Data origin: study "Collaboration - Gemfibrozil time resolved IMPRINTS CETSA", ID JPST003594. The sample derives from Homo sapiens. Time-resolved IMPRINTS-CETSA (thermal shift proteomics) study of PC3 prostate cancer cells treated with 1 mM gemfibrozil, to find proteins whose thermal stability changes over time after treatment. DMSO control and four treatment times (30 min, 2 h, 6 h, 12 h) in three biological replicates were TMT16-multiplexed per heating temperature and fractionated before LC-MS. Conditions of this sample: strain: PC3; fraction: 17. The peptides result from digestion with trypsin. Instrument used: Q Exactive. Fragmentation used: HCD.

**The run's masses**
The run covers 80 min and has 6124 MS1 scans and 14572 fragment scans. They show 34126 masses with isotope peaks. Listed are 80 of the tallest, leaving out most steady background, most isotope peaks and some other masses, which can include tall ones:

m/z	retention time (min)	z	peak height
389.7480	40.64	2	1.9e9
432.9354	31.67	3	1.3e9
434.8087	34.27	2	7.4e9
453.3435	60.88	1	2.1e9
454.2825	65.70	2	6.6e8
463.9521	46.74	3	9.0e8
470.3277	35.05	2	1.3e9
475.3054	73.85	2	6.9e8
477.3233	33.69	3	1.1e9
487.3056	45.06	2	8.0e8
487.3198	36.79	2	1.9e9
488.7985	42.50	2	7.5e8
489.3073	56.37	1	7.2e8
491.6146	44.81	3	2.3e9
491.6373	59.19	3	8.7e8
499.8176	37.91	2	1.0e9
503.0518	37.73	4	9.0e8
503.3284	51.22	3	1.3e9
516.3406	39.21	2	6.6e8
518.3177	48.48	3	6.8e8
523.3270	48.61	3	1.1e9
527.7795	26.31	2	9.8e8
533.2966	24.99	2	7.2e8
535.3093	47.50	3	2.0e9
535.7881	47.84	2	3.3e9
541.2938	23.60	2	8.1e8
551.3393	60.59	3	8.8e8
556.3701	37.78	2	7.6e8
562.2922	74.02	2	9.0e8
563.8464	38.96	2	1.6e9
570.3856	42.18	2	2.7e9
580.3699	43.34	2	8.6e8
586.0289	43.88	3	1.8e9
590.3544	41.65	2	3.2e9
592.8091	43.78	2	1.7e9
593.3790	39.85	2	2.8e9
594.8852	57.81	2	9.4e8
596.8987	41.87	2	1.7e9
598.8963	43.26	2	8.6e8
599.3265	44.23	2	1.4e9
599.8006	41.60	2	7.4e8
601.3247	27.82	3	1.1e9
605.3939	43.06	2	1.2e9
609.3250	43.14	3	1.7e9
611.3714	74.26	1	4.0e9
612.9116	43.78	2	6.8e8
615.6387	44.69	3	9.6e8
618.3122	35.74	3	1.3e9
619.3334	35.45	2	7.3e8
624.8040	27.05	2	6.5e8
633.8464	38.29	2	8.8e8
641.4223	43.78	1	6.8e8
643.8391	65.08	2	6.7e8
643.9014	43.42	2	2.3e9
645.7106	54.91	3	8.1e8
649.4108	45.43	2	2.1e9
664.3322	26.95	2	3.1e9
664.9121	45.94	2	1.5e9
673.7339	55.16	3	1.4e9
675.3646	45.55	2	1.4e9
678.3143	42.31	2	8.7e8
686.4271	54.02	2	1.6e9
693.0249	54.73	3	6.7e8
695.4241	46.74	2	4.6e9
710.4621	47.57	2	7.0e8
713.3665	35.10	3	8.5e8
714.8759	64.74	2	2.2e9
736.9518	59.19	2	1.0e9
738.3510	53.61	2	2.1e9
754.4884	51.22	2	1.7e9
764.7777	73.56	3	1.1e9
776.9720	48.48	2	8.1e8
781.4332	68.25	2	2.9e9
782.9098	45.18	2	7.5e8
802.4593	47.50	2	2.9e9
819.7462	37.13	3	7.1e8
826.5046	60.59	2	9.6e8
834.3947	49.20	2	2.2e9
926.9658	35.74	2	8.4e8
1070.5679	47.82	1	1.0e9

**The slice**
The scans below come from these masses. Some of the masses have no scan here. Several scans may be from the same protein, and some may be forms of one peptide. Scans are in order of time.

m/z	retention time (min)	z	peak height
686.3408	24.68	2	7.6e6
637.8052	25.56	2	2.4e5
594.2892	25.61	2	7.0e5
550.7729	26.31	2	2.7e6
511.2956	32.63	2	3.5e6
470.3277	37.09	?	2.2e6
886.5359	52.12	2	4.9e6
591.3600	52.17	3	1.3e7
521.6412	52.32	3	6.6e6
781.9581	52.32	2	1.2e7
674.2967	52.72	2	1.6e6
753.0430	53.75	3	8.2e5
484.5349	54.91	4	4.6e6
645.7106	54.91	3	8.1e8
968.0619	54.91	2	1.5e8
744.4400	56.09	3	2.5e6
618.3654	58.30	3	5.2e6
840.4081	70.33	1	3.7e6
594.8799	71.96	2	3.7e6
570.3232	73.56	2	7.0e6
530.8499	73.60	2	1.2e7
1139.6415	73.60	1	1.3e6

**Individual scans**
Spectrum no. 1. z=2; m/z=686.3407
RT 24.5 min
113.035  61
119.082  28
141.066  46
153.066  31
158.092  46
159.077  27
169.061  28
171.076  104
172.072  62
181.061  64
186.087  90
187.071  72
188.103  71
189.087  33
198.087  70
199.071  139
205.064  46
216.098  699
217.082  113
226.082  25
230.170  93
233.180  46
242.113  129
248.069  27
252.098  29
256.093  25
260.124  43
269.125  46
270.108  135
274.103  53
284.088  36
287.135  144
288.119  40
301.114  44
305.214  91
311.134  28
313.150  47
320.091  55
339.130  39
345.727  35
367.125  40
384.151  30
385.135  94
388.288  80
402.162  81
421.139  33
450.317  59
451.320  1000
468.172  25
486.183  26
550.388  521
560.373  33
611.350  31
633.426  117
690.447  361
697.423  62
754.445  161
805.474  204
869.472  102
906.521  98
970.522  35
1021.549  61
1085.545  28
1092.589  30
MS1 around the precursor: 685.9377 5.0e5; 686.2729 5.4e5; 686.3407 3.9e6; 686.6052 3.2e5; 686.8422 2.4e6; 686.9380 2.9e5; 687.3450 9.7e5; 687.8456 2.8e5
Call: no peptide assigned

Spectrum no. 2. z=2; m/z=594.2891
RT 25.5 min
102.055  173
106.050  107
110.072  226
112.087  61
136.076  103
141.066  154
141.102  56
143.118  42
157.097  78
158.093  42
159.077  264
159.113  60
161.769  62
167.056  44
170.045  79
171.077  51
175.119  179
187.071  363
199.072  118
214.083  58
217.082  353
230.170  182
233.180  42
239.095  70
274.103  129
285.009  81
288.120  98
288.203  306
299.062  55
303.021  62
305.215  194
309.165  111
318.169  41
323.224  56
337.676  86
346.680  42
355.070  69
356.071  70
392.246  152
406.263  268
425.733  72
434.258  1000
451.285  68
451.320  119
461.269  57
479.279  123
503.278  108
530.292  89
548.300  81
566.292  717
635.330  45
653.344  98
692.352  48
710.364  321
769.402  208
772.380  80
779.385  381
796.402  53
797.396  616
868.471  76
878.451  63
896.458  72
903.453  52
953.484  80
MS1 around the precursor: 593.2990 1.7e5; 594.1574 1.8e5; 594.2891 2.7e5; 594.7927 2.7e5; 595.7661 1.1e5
Call: [TMTpro]-SSSSGSVGES [0.99]
From: Keratin, type I cytoskeletal 10 (KRT10, P13645) (or a close relative), a common contaminant
Assigned peaks:
| m/z | ion |
|---|---|
| 797.396 | b6+ |
| 779.385 | b6-H2O+ |
| 217.082 | y2-H2O+ |
| 710.364 | b5+ |
| 769.402 | a6+ |
| 305.215 | tag ion |
| 102.055 | immonium E |
| 392.246 | b1+ |
| 274.103 | y3-H2O+ |
| 479.279 | b2+ |
| 106.050 | y1+ |
| 653.344 | b4+ |
| 548.300 | b3-H2O+ |
| 953.484 | b8+ |
| 868.471 | a7+ |
| 896.458 | b7+ |
| 451.285 | a2+ |
| 878.451 | b7-H2O+ |
| 461.269 | b2-H2O+ |
| 692.352 | b5-H2O+ |
| 635.330 | b4-H2O+ |

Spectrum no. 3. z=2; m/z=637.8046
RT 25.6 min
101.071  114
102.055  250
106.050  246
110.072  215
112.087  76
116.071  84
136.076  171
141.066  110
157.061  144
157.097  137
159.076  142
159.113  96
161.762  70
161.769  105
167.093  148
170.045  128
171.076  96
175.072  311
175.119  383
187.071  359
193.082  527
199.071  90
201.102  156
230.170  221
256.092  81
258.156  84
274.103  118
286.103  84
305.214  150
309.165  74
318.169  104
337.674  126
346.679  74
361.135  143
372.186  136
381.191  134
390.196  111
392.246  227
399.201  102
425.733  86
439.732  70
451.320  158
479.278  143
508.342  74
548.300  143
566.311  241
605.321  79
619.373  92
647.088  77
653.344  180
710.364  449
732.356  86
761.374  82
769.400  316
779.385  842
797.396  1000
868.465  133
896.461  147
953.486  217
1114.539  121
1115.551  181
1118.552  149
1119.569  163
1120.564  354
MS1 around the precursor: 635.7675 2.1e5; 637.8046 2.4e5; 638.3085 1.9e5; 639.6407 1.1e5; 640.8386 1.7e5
Against scan 2, this peptide measures about 87.03 Da heavier. Shared peaks include that scan's b1+, b2+, b4+, b5+, b6+, b7+, b8+ and y1+.
Call: [TMTpro]-SSSSGSVGESS [0.99]
From: Keratin, type I cytoskeletal 10 (KRT10, P13645) (or a close relative), a common contaminant
Assigned peaks:
| m/z | ion |
|---|---|
| 797.396 | b6+ |
| 779.385 | b6-H2O+ |
| 193.082 | y2+ |
| 710.364 | b5+ |
| 187.071 | internal-GE |
| 769.400 | a6+ |
| 175.072 | y2-H2O+ |
| 102.055 | immonium E |
| 106.050 | y1+ |
| 566.311 | b3+ |
| 392.246 | b1+ |
| 953.486 | b8+ |
| 653.344 | b4+ |
| 305.214 | tag ion |
| 896.461 | b7+ |
| 361.135 | y4-H2O+ |
| 479.278 | b2+ |
| 548.300 | b3-H2O+ |
| 159.076 | internal-GE-CO |
| 157.097 | internal-VG |
| 868.465 | a7+ |
| 274.103 | internal-GES |
| 256.092 | internal-GES-H2O |

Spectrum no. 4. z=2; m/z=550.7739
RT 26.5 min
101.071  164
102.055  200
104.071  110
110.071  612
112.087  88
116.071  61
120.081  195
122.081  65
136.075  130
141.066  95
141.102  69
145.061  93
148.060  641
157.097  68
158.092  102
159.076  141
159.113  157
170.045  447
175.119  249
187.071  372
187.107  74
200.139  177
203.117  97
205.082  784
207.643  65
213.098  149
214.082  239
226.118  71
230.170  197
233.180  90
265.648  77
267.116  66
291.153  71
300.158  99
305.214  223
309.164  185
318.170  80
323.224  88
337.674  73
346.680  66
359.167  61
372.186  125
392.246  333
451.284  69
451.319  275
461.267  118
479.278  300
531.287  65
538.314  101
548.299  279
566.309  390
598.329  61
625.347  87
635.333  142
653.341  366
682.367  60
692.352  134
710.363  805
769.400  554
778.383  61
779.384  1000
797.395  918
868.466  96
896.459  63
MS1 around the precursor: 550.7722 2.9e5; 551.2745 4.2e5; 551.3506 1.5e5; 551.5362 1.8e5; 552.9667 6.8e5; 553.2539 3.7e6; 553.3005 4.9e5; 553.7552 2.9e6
Compared with scan 2, the neutral mass is about 87.03 Da lighter. The peaks in common include that scan's b1+, b2+, b4+, b5+, b6+ and b7+.
Call: [TMTpro]-SSSSGSVGE [0.99]
From: Keratin, type I cytoskeletal 10 (KRT10, P13645) (or a close relative), a common contaminant
Assigned peaks:
| m/z | ion |
|---|---|
| 779.384 | b6-H2O+ |
| 797.395 | b6+ |
| 710.363 | b5+ |
| 205.082 | y2+ |
| 148.060 | y1+ |
| 769.400 | a6+ |
| 566.309 | b3+ |
| 187.071 | y2-H2O+ |
| 653.341 | b4+ |
| 392.246 | b1+ |
| 479.278 | b2+ |
| 548.299 | b3-H2O+ |
| 305.214 | tag ion |
| 102.055 | immonium E |
| 159.113 | internal-SV-CO |
| 635.333 | b4-H2O+ |
| 692.352 | b5-H2O+ |
| 461.267 | b2-H2O+ |
| 538.314 | a3+ |
| 868.466 | a7+ |
| 145.061 | internal-SG |
| 625.347 | a4+ |
| 187.107 | internal-SV |
| 451.284 | a2+ |
| 157.097 | internal-VG |
| 896.459 | b7+ |
| 682.367 | a5+ |

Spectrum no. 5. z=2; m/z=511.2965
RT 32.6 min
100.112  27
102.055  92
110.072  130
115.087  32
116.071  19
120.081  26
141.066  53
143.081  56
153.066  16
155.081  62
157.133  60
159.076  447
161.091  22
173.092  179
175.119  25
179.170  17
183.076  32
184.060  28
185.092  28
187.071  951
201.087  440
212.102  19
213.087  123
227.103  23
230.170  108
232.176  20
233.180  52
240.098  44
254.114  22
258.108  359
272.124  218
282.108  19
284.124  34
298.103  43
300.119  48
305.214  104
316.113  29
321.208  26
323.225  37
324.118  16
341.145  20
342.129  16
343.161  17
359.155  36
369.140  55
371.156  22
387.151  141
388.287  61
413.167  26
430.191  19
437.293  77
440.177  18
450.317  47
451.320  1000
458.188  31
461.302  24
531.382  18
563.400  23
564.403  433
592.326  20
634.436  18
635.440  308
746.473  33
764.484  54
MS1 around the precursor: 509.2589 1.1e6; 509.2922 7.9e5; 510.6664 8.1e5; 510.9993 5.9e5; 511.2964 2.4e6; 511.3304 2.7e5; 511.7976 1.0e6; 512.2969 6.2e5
Call: DAAEAIK[TMTpro] [0.95]
From: Isocitrate dehydrogenase [NADP] cytoplasmic (IDH1, O75874)
Assigned peaks:
| m/z | ion |
|---|---|
| 451.320 | y1+ |
| 187.071 | b2+ |
| 159.076 | a2+ |
| 201.087 | internal-AE |
| 564.403 | y2+ |
| 258.108 | b3+ |
| 635.440 | y3+ |
| 272.124 | internal-AAE |
| 173.092 | internal-AE-CO |
| 387.151 | b4+ |
| 305.214 | tag ion |
| 102.055 | immonium E |
| 143.081 | internal-AA |
| 369.140 | b4-H2O+ |
| 764.484 | y4+ |
| 240.098 | b3-H2O+ |
| 359.155 | a4+ |
| 746.473 | y4-H2O+ |
| 115.087 | internal-AA-CO |
| 183.076 | internal-AE-H2O |
| 458.188 | b5+ |
| 254.114 | internal-AAE-H2O |
| 430.191 | a5+ |
| 440.177 | b5-H2O+ |
| 343.161 | internal-AAEA |

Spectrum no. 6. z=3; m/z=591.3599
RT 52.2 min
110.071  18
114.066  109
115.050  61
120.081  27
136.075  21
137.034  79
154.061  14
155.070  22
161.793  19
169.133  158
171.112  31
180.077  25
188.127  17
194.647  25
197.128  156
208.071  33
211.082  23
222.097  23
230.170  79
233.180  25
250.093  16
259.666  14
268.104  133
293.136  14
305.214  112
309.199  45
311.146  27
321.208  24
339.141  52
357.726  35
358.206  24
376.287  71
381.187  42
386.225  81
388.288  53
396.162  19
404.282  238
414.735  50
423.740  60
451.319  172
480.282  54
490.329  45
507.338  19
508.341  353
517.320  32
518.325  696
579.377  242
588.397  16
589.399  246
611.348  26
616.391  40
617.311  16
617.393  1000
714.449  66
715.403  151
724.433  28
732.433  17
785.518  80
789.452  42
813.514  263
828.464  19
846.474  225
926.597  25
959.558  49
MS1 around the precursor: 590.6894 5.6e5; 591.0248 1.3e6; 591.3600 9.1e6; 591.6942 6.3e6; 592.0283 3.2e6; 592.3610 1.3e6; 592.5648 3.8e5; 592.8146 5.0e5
Call: [TMTpro]-VNVPVIGGH[Oxidation]AGK[TMTpro] [0.90]
From: Malate dehydrogenase, mitochondrial (MDH2, P40926)
Assigned peaks:
| m/z | ion |
|---|---|
| 617.393 | b3+ |
| 518.325 | b2+ |
| 508.341 | y2+ |
| 813.514 | b5+ |
| 589.399 | a3+ |
| 579.377 | y3+ |
| 404.282 | b1+ |
| 846.474 | y6+ |
| 451.319 | y1+ |
| 169.133 | internal-VP-CO |
| 197.128 | internal-VP |
| 715.403 | y4-NH3+ |
| 268.104 | internal-GGH[Oxidation] |
| 305.214 | tag ion |
| 785.518 | a5+ |
| 376.287 | a1+ |
| 714.449 | b4+ |
| 115.050 | internal-GG |
| 423.740 | y6++ |
| 480.282 | y7++ |
| 339.141 | internal-GGH[Oxidation]A |
| 959.558 | y7+ |
| 490.329 | a2+ |
| 381.187 | internal-IGGH[Oxidation] |
| 789.452 | y5+ |
| 171.112 | internal-IG |
| 926.597 | b6+ |
| 358.206 | y4-NH3++ |
| 211.082 | internal-GH[Oxidation] |
| 110.071 | immonium H |
| 732.433 | y4+ |

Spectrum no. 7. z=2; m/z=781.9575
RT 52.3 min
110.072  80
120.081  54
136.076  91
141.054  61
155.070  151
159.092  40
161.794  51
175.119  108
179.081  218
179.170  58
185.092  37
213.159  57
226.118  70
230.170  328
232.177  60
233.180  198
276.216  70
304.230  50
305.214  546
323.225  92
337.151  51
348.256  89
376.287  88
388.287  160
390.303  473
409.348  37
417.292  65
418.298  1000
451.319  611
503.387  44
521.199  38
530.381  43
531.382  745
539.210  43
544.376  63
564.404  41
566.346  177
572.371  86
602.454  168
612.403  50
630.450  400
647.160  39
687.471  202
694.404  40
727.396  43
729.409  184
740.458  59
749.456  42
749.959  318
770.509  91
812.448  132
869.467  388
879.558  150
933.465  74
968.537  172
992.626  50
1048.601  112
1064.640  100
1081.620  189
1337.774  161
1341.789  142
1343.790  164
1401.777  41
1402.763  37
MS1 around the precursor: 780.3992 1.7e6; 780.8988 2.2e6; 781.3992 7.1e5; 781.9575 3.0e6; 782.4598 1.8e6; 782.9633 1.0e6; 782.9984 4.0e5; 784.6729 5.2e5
Call: [TMTpro]-ILVGM[Oxidation]YDK[TMTpro] [0.99]
From: Breast cancer anti-estrogen resistance protein 1 (BCAR1, P56945)
Assigned peaks:
| m/z | ion |
|---|---|
| 418.298 | b1+ |
| 531.382 | b2+ |
| 451.319 | y1+ |
| 305.214 | tag ion |
| 390.303 | a1+ |
| 630.450 | b3+ |
| 869.467 | y5-CH4SO+ |
| 749.959 | p-CH4SO++ |
| 687.471 | b4+ |
| 1081.620 | y7-CH4SO+ |
| 729.409 | y3+ |
| 566.346 | y2+ |
| 968.537 | y6-CH4SO+ |
| 602.454 | a3+ |
| 812.448 | y4-CH4SO+ |
| 1048.601 | b7-CH4SO+ |
| 136.076 | immonium Y |
| 770.509 | b5-CH4SO+ |
| 933.465 | y5+ |
| 213.159 | internal-LV |
| 503.387 | a2+ |

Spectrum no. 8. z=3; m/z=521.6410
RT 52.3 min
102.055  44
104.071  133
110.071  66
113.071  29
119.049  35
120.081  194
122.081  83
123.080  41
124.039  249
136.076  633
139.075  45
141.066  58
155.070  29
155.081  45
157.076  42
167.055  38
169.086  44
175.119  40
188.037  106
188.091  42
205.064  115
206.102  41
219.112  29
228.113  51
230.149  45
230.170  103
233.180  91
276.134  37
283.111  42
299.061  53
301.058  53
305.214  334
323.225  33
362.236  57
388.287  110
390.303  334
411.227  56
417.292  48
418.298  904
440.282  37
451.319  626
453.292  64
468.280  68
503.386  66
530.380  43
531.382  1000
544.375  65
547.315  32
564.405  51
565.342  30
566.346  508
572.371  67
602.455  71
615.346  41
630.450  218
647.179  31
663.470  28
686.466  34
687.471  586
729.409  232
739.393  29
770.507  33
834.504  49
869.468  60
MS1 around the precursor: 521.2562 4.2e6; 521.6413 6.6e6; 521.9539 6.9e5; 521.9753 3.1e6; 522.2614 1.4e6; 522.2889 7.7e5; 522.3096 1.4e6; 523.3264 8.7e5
Same neutral mass as scan 7, at another charge and at about the same time. The peaks in common include scan 7's b1+, b2+, b3+, b4+, y1+, y2+ and y3+.
Call: [TMTpro]-ILVGM[Oxidation]YDK[TMTpro] [0.99]
From: Breast cancer anti-estrogen resistance protein 1 (BCAR1, P56945)
Assigned peaks:
| m/z | ion |
|---|---|
| 531.382 | b2+ |
| 418.298 | b1+ |
| 136.076 | immonium Y |
| 451.319 | y1+ |
| 687.471 | b4+ |
| 566.346 | y2+ |
| 390.303 | a1+ |
| 305.214 | tag ion |
| 729.409 | y3+ |
| 630.450 | b3+ |
| 205.064 | internal-GM[Oxidation] |
| 602.455 | a3+ |
| 503.386 | a2+ |
| 869.468 | y5-CH4SO+ |
| 834.504 | b5+ |
| 770.507 | b5-CH4SO+ |

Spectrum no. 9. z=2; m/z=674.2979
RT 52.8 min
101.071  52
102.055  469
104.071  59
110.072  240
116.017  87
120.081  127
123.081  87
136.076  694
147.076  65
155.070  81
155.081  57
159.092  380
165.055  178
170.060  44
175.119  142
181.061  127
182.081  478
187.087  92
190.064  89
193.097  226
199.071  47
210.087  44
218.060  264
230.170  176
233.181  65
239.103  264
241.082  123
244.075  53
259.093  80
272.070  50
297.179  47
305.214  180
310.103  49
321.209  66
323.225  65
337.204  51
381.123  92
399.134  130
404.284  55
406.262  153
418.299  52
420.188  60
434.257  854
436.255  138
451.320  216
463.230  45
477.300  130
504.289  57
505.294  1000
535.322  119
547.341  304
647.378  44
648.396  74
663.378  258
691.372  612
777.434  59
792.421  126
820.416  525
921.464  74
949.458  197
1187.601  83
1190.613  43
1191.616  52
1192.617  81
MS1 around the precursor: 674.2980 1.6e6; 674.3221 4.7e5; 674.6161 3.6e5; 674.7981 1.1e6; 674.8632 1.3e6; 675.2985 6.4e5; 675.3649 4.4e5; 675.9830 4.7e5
Call: [TMTpro]-EAWEEC[Carbamidomethyl]GY [0.99]
From: Uridine diphosphate glucose pyrophosphatase NUDT14 (NUDT14, O95848)
Assigned peaks:
| m/z | ion |
|---|---|
| 505.294 | b2+ |
| 434.257 | b1+ |
| 136.076 | immonium Y |
| 691.372 | b3+ |
| 820.416 | b4+ |
| 182.081 | y1+ |
| 102.055 | immonium E |
| 159.092 | immonium W |
| 239.103 | y2+ |
| 218.060 | internal-C[Carbamidomethyl]G |
| 663.378 | a3+ |
| 949.458 | b5+ |
| 305.214 | tag ion |
| 406.262 | a1+ |
| 477.300 | a2+ |
| 399.134 | y3+ |
| 792.421 | a4+ |
| 241.082 | internal-EE-H2O |
| 381.123 | y3-H2O+ |
| 190.064 | internal-C[Carbamidomethyl]G-CO |
| 259.093 | internal-EE |
| 921.464 | a5+ |

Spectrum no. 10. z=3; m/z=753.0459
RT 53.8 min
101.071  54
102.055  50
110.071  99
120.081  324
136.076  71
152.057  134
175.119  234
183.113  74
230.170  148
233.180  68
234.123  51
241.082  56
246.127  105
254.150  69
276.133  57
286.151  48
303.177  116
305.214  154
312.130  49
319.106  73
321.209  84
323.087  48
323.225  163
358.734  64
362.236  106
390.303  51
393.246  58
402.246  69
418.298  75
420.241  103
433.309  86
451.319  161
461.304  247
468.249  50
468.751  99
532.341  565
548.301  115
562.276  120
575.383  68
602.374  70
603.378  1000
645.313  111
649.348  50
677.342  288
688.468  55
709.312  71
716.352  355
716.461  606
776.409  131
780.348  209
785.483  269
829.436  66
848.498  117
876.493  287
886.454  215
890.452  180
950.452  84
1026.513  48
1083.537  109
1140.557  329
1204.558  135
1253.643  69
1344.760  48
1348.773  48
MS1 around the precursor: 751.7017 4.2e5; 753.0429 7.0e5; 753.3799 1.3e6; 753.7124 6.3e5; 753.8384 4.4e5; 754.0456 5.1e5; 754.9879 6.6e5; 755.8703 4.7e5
Call: [TMTpro]-GVAALC[Carbamidomethyl]IGGGM[Oxidation]GIAM[Oxidation]C[Carbamidomethyl]VQR [0.99]
From: Acetyl-CoA acetyltransferase, cytosolic (ACAT2, Q9BWD1)
Assigned peaks:
| m/z | ion |
|---|---|
| 603.378 | b4+ |
| 716.461 | b5+ |
| 532.341 | b3+ |
| 716.352 | y6-CH4SO+ |
| 876.493 | b6+ |
| 461.304 | b2+ |
| 175.119 | y1+ |
| 886.454 | y8-CH4SO+ |
| 780.348 | y6+ |
| 305.214 | tag ion |
| 1204.558 | y12-CH4SO+ |
| 562.276 | y4+ |
| 848.498 | a6+ |
| 303.177 | y2+ |
| 645.313 | y5-CH4SO+ |
| 362.236 | b1+ |
| 433.309 | a2+ |
| 950.452 | y8+ |
| 319.106 | internal-GGGM[Oxidation] |
| 709.312 | y5+ |
| 402.246 | y3+ |
| 575.383 | a4+ |
| 829.436 | y7-CH4SO+ |
| 688.468 | a5+ |
| 101.071 | immonium Q |
| 286.151 | y2-NH3+ |

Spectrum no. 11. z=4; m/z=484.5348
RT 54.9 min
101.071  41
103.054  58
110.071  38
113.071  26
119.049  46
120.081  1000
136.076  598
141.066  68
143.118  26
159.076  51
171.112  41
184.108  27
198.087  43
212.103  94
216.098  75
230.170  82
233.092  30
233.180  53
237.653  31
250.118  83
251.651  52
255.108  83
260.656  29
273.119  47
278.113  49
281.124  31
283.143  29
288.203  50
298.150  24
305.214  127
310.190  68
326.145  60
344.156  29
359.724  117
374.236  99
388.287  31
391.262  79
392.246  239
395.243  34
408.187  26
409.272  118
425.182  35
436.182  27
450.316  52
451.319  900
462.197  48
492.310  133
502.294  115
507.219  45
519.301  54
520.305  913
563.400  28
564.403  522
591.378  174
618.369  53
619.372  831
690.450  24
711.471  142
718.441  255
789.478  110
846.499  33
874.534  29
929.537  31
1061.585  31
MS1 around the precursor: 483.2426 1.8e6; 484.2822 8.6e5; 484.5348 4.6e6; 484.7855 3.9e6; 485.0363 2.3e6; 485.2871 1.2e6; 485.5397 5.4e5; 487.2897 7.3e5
Call: [TMTpro]-SQVVAGTNYFIK[TMTpro] [0.99]
From: Cystatin-B (CSTB, P04080)
Assigned peaks:
| m/z | ion |
|---|---|
| 120.081 | immonium F |
| 520.305 | b2+ |
| 451.319 | y1+ |
| 619.372 | b3+ |
| 136.076 | immonium Y |
| 564.403 | y2+ |
| 718.441 | b4+ |
| 392.246 | b1+ |
| 591.378 | a3+ |
| 711.471 | y3+ |
| 492.310 | a2+ |
| 305.214 | tag ion |
| 502.294 | b2-H2O+ |
| 789.478 | b5+ |
| 250.118 | internal-NY-CO |
| 255.108 | internal-GTN-H2O |
| 216.098 | internal-TN |
| 141.066 | internal-GT-H2O |
| 159.076 | internal-GT |
| 278.113 | internal-NY |
| 273.119 | internal-GTN |
| 198.087 | internal-TN-H2O |
| 101.071 | immonium Q |
| 171.112 | internal-VA |
| 425.182 | internal-NYF |
| 846.499 | b6+ |
| 1061.585 | b8+ |
| 929.537 | b7-H2O+ |
| 344.156 | internal-AGTN |
| 874.534 | y4+ |
| 436.182 | internal-GTNY |
| 143.118 | internal-VA-CO |
| 690.450 | a4+ |

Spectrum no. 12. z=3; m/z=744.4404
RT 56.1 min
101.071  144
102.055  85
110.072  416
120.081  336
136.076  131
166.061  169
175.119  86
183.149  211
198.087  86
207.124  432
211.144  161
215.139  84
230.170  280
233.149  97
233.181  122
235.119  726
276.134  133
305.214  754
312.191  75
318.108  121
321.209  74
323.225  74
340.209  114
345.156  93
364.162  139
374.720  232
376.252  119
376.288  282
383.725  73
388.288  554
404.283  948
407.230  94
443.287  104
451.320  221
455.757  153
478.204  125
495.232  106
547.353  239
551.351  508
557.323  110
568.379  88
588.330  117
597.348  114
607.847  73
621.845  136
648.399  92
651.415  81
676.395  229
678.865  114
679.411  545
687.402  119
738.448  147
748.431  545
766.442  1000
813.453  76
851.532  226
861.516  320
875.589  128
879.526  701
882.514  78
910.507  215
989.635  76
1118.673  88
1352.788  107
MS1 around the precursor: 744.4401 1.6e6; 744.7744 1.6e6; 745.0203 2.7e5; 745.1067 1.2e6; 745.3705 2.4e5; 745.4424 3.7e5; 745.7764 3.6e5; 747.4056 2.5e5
Call: [TMTpro]-VFQSLPHENK[TMTpro]PLTL [0.99]
From: Cystatin-B (CSTB, P04080)
Assigned peaks:
| m/z | ion |
|---|---|
| 766.442 | b4+ |
| 404.283 | b1+ |
| 305.214 | tag ion |
| 235.119 | internal-PH |
| 879.526 | b5+ |
| 679.411 | b3+ |
| 748.431 | b4-H2O+ |
| 551.351 | b2+ |
| 207.124 | internal-PH-CO |
| 110.072 | immonium H |
| 120.081 | immonium F |
| 861.516 | b5-H2O+ |
| 376.288 | a1+ |
| 547.353 | internal-NK[TMTpro] |
| 676.395 | internal-ENK[TMTpro] |
| 851.532 | a5+ |
| 910.507 | internal-PHENK[TMTpro] |
| 183.149 | internal-LP-CO |
| 211.144 | internal-LP |
| 738.448 | a4+ |
| 101.071 | immonium Q |
| 364.162 | internal-PHE |
| 621.845 | b8++ |
| 276.134 | internal-FQ |
| 875.589 | y5+ |
| 478.204 | internal-PHEN |
| 678.865 | b9++ |
| 557.323 | b7++ |
| 1352.788 | y9+ |
| 443.287 | y4+ |
| 233.149 | y2+ |
| 1118.673 | y7+ |
| 102.055 | immonium E |
| 215.139 | y2-H2O+ |
| 651.415 | a3+ |
| 989.635 | y6+ |
| 813.453 | internal-HENK[TMTpro] |
| 312.191 | internal-PLT |

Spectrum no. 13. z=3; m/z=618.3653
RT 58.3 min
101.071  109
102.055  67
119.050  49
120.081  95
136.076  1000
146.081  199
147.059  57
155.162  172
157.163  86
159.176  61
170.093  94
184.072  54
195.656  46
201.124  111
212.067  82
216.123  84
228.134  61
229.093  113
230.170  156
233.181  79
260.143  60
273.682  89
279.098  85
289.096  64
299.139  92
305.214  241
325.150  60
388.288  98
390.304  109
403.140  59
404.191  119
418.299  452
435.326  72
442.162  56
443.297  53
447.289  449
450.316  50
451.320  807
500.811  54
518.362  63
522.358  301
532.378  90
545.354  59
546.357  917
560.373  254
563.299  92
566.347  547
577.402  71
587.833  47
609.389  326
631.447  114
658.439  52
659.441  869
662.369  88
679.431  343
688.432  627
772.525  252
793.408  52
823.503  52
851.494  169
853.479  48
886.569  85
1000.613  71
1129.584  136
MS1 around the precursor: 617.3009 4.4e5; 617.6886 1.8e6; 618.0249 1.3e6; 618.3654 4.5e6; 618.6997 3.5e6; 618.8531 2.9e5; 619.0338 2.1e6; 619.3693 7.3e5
Call: not identified

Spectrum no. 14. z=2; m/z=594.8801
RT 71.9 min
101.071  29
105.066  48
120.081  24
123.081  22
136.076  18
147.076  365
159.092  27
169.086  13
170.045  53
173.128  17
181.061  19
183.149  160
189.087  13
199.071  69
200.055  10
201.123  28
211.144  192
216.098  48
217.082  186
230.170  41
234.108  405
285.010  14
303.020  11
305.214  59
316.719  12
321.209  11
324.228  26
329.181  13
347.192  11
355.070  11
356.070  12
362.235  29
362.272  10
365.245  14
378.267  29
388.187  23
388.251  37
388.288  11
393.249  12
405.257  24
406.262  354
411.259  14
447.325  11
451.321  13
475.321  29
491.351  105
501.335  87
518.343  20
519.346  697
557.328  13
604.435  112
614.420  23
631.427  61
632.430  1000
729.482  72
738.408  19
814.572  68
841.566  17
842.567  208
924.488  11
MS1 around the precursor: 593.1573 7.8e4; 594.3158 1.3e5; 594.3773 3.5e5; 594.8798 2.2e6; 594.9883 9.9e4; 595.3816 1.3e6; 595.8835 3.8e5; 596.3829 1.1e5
Call: [TMTpro]-TIIPLISQ [0.99]
From: Malate dehydrogenase, mitochondrial (MDH2, P40926)
Assigned peaks:
| m/z | ion |
|---|---|
| 632.430 | b3+ |
| 519.346 | b2+ |
| 234.108 | y2+ |
| 147.076 | y1+ |
| 406.262 | b1+ |
| 842.567 | b5+ |
| 211.144 | internal-IP |
| 217.082 | y2-NH3+ |
| 183.149 | internal-IP-CO |
| 604.435 | a3+ |
| 491.351 | a2+ |
| 501.335 | b2-H2O+ |
| 729.482 | b4+ |
| 814.572 | a5+ |
| 305.214 | tag ion |
| 216.098 | y2-H2O+ |
| 378.267 | a1+ |
| 101.071 | immonium Q |
| 201.123 | internal-IS |
| 324.228 | internal-IIP |
| 614.420 | b3-H2O+ |
| 173.128 | internal-IS-CO |
| 411.259 | internal-PLIS |
| 557.328 | y5+ |
| 329.181 | y3-H2O+ |
| 347.192 | y3+ |

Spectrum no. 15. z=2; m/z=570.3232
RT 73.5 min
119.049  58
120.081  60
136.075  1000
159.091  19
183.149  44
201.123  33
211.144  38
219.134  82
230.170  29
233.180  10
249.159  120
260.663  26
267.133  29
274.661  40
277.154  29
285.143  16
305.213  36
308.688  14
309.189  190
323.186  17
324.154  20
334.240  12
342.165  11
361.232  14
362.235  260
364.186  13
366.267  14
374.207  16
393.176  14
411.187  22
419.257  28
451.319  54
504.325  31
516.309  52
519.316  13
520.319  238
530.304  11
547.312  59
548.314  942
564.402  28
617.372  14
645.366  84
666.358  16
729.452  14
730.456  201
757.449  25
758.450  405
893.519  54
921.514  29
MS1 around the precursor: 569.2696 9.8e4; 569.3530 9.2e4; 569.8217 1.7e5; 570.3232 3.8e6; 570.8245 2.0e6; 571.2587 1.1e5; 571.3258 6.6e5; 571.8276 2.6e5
Call: [TMTpro]-GWPLYLS [0.95]
From: Isocitrate dehydrogenase [NADP] cytoplasmic (IDH1, O75874)
Assigned peaks:
| m/z | ion |
|---|---|
| 136.075 | immonium Y |
| 548.314 | b2+ |
| 758.450 | b4+ |
| 362.235 | b1+ |
| 520.319 | a2+ |
| 730.456 | a4+ |
| 249.159 | internal-LY-CO |
| 645.366 | b3+ |
| 219.134 | y2+ |
| 893.519 | a5+ |
| 183.149 | internal-PL-CO |
| 211.144 | internal-PL |
| 305.213 | tag ion |
| 201.123 | y2-H2O+ |
| 921.514 | b5+ |
| 277.154 | internal-LY |
| 159.091 | immonium W |
| 374.207 | internal-PLY |
| 617.372 | a3+ |
| 364.186 | y3-H2O+ |
| 334.240 | a1+ |
| 530.304 | b2-H2O+ |

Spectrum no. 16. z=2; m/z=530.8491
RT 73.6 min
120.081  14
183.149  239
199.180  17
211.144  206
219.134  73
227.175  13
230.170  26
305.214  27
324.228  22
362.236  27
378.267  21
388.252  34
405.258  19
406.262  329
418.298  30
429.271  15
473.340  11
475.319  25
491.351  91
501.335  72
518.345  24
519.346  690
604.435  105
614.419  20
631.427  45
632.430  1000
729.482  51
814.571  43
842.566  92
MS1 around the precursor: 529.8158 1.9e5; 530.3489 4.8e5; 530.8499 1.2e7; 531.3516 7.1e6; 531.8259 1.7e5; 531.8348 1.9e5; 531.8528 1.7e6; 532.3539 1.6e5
Against scan 14, this peptide measures about 128.06 Da lighter. The peaks in common include that scan's b1+, b2+, b3+, b4+ and b5+. Shifted by that mass: scan 14's y3+ to 219.134 (y2+ here), y5+ to 429.271 (y4+ here).
Call: [TMTpro]-TIIPLIS [0.90] or [TMTpro]-TLLPLLS [0.05]
From: Malate dehydrogenase, mitochondrial (MDH2, P40926) (or a close relative)
Assigned peaks under the best match:
| m/z | ion |
|---|---|
| 632.430 | b3+ |
| 519.346 | b2+ |
| 406.262 | b1+ |
| 183.149 | internal-IP-CO |
| 211.144 | internal-IP |
| 604.435 | a3+ |
| 842.566 | b5+ |
| 491.351 | a2+ |
| 219.134 | y2+ |
| 501.335 | b2-H2O+ |
| 729.482 | b4+ |
| 814.571 | a5+ |
| 305.214 | tag ion |
| 324.228 | internal-IIP |
| 378.267 | a1+ |
| 614.419 | b3-H2O+ |
| 199.180 | internal-II-CO |
| 429.271 | y4+ |
| 227.175 | internal-II |

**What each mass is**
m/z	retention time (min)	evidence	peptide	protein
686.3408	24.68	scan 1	unlabelled	-
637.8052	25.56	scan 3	[TMTpro]-SSSSGSVGESS	KRT10 (or a close relative), a contaminant
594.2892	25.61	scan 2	[TMTpro]-SSSSGSVGES	KRT10 (or a close relative), a contaminant
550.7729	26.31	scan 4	[TMTpro]-SSSSGSVGE	KRT10 (or a close relative), a contaminant
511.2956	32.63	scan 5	DAAEAIK[TMTpro]	IDH1
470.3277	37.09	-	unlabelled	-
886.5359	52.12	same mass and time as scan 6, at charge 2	[TMTpro]-VNVPVIGGH[Oxidation]AGK[TMTpro]	MDH2
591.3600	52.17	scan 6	[TMTpro]-VNVPVIGGH[Oxidation]AGK[TMTpro]	MDH2
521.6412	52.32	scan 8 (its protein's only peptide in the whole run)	[TMTpro]-ILVGM[Oxidation]YDK[TMTpro]	BCAR1 (rests on one peptide)
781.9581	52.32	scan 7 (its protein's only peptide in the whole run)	[TMTpro]-ILVGM[Oxidation]YDK[TMTpro]	BCAR1 (rests on one peptide)
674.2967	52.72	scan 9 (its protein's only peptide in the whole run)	[TMTpro]-EAWEEC[Carbamidomethyl]GY	NUDT14 (rests on one peptide)
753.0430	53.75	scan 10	[TMTpro]-GVAALC[Carbamidomethyl]IGGGM[Oxidation]GIAM[Oxidation]C[Carbamidomethyl]VQR	ACAT2
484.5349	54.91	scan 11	[TMTpro]-SQVVAGTNYFIK[TMTpro]	CSTB
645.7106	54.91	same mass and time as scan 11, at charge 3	[TMTpro]-SQVVAGTNYFIK[TMTpro]	CSTB
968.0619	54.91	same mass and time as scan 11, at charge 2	[TMTpro]-SQVVAGTNYFIK[TMTpro]	CSTB
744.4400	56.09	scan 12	[TMTpro]-VFQSLPHENK[TMTpro]PLTL	CSTB
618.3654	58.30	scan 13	unlabelled	-
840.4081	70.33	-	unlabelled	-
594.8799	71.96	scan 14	[TMTpro]-TIIPLISQ	MDH2
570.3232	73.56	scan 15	[TMTpro]-GWPLYLS	IDH1
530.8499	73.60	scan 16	[TMTpro]-TIIPLIS	MDH2 (or a close relative)
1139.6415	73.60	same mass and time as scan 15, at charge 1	[TMTpro]-GWPLYLS	IDH1

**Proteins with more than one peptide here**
- Scans 2, 3 and 4: 3 peptides of Keratin, type I cytoskeletal 10 (KRT10, P13645), a common contaminant. These scans cover residues 568-578 of its 584 residues.
- Scans 5 and 15: 2 peptides of Isocitrate dehydrogenase [NADP] cytoplasmic (IDH1, O75874). These scans cover residues 59-65 and 204-210 of its 414 residues.
- Scans 6, 14 and 16: 3 peptides of Malate dehydrogenase, mitochondrial (MDH2, P40926). These scans cover residues 192-211 of its 338 residues. 1 of the peptides could also come from a close relative.
- Scans 11 and 12: 2 peptides of Cystatin-B (CSTB, P04080). These scans cover residues 45-56 and 69-82 of its 98 residues.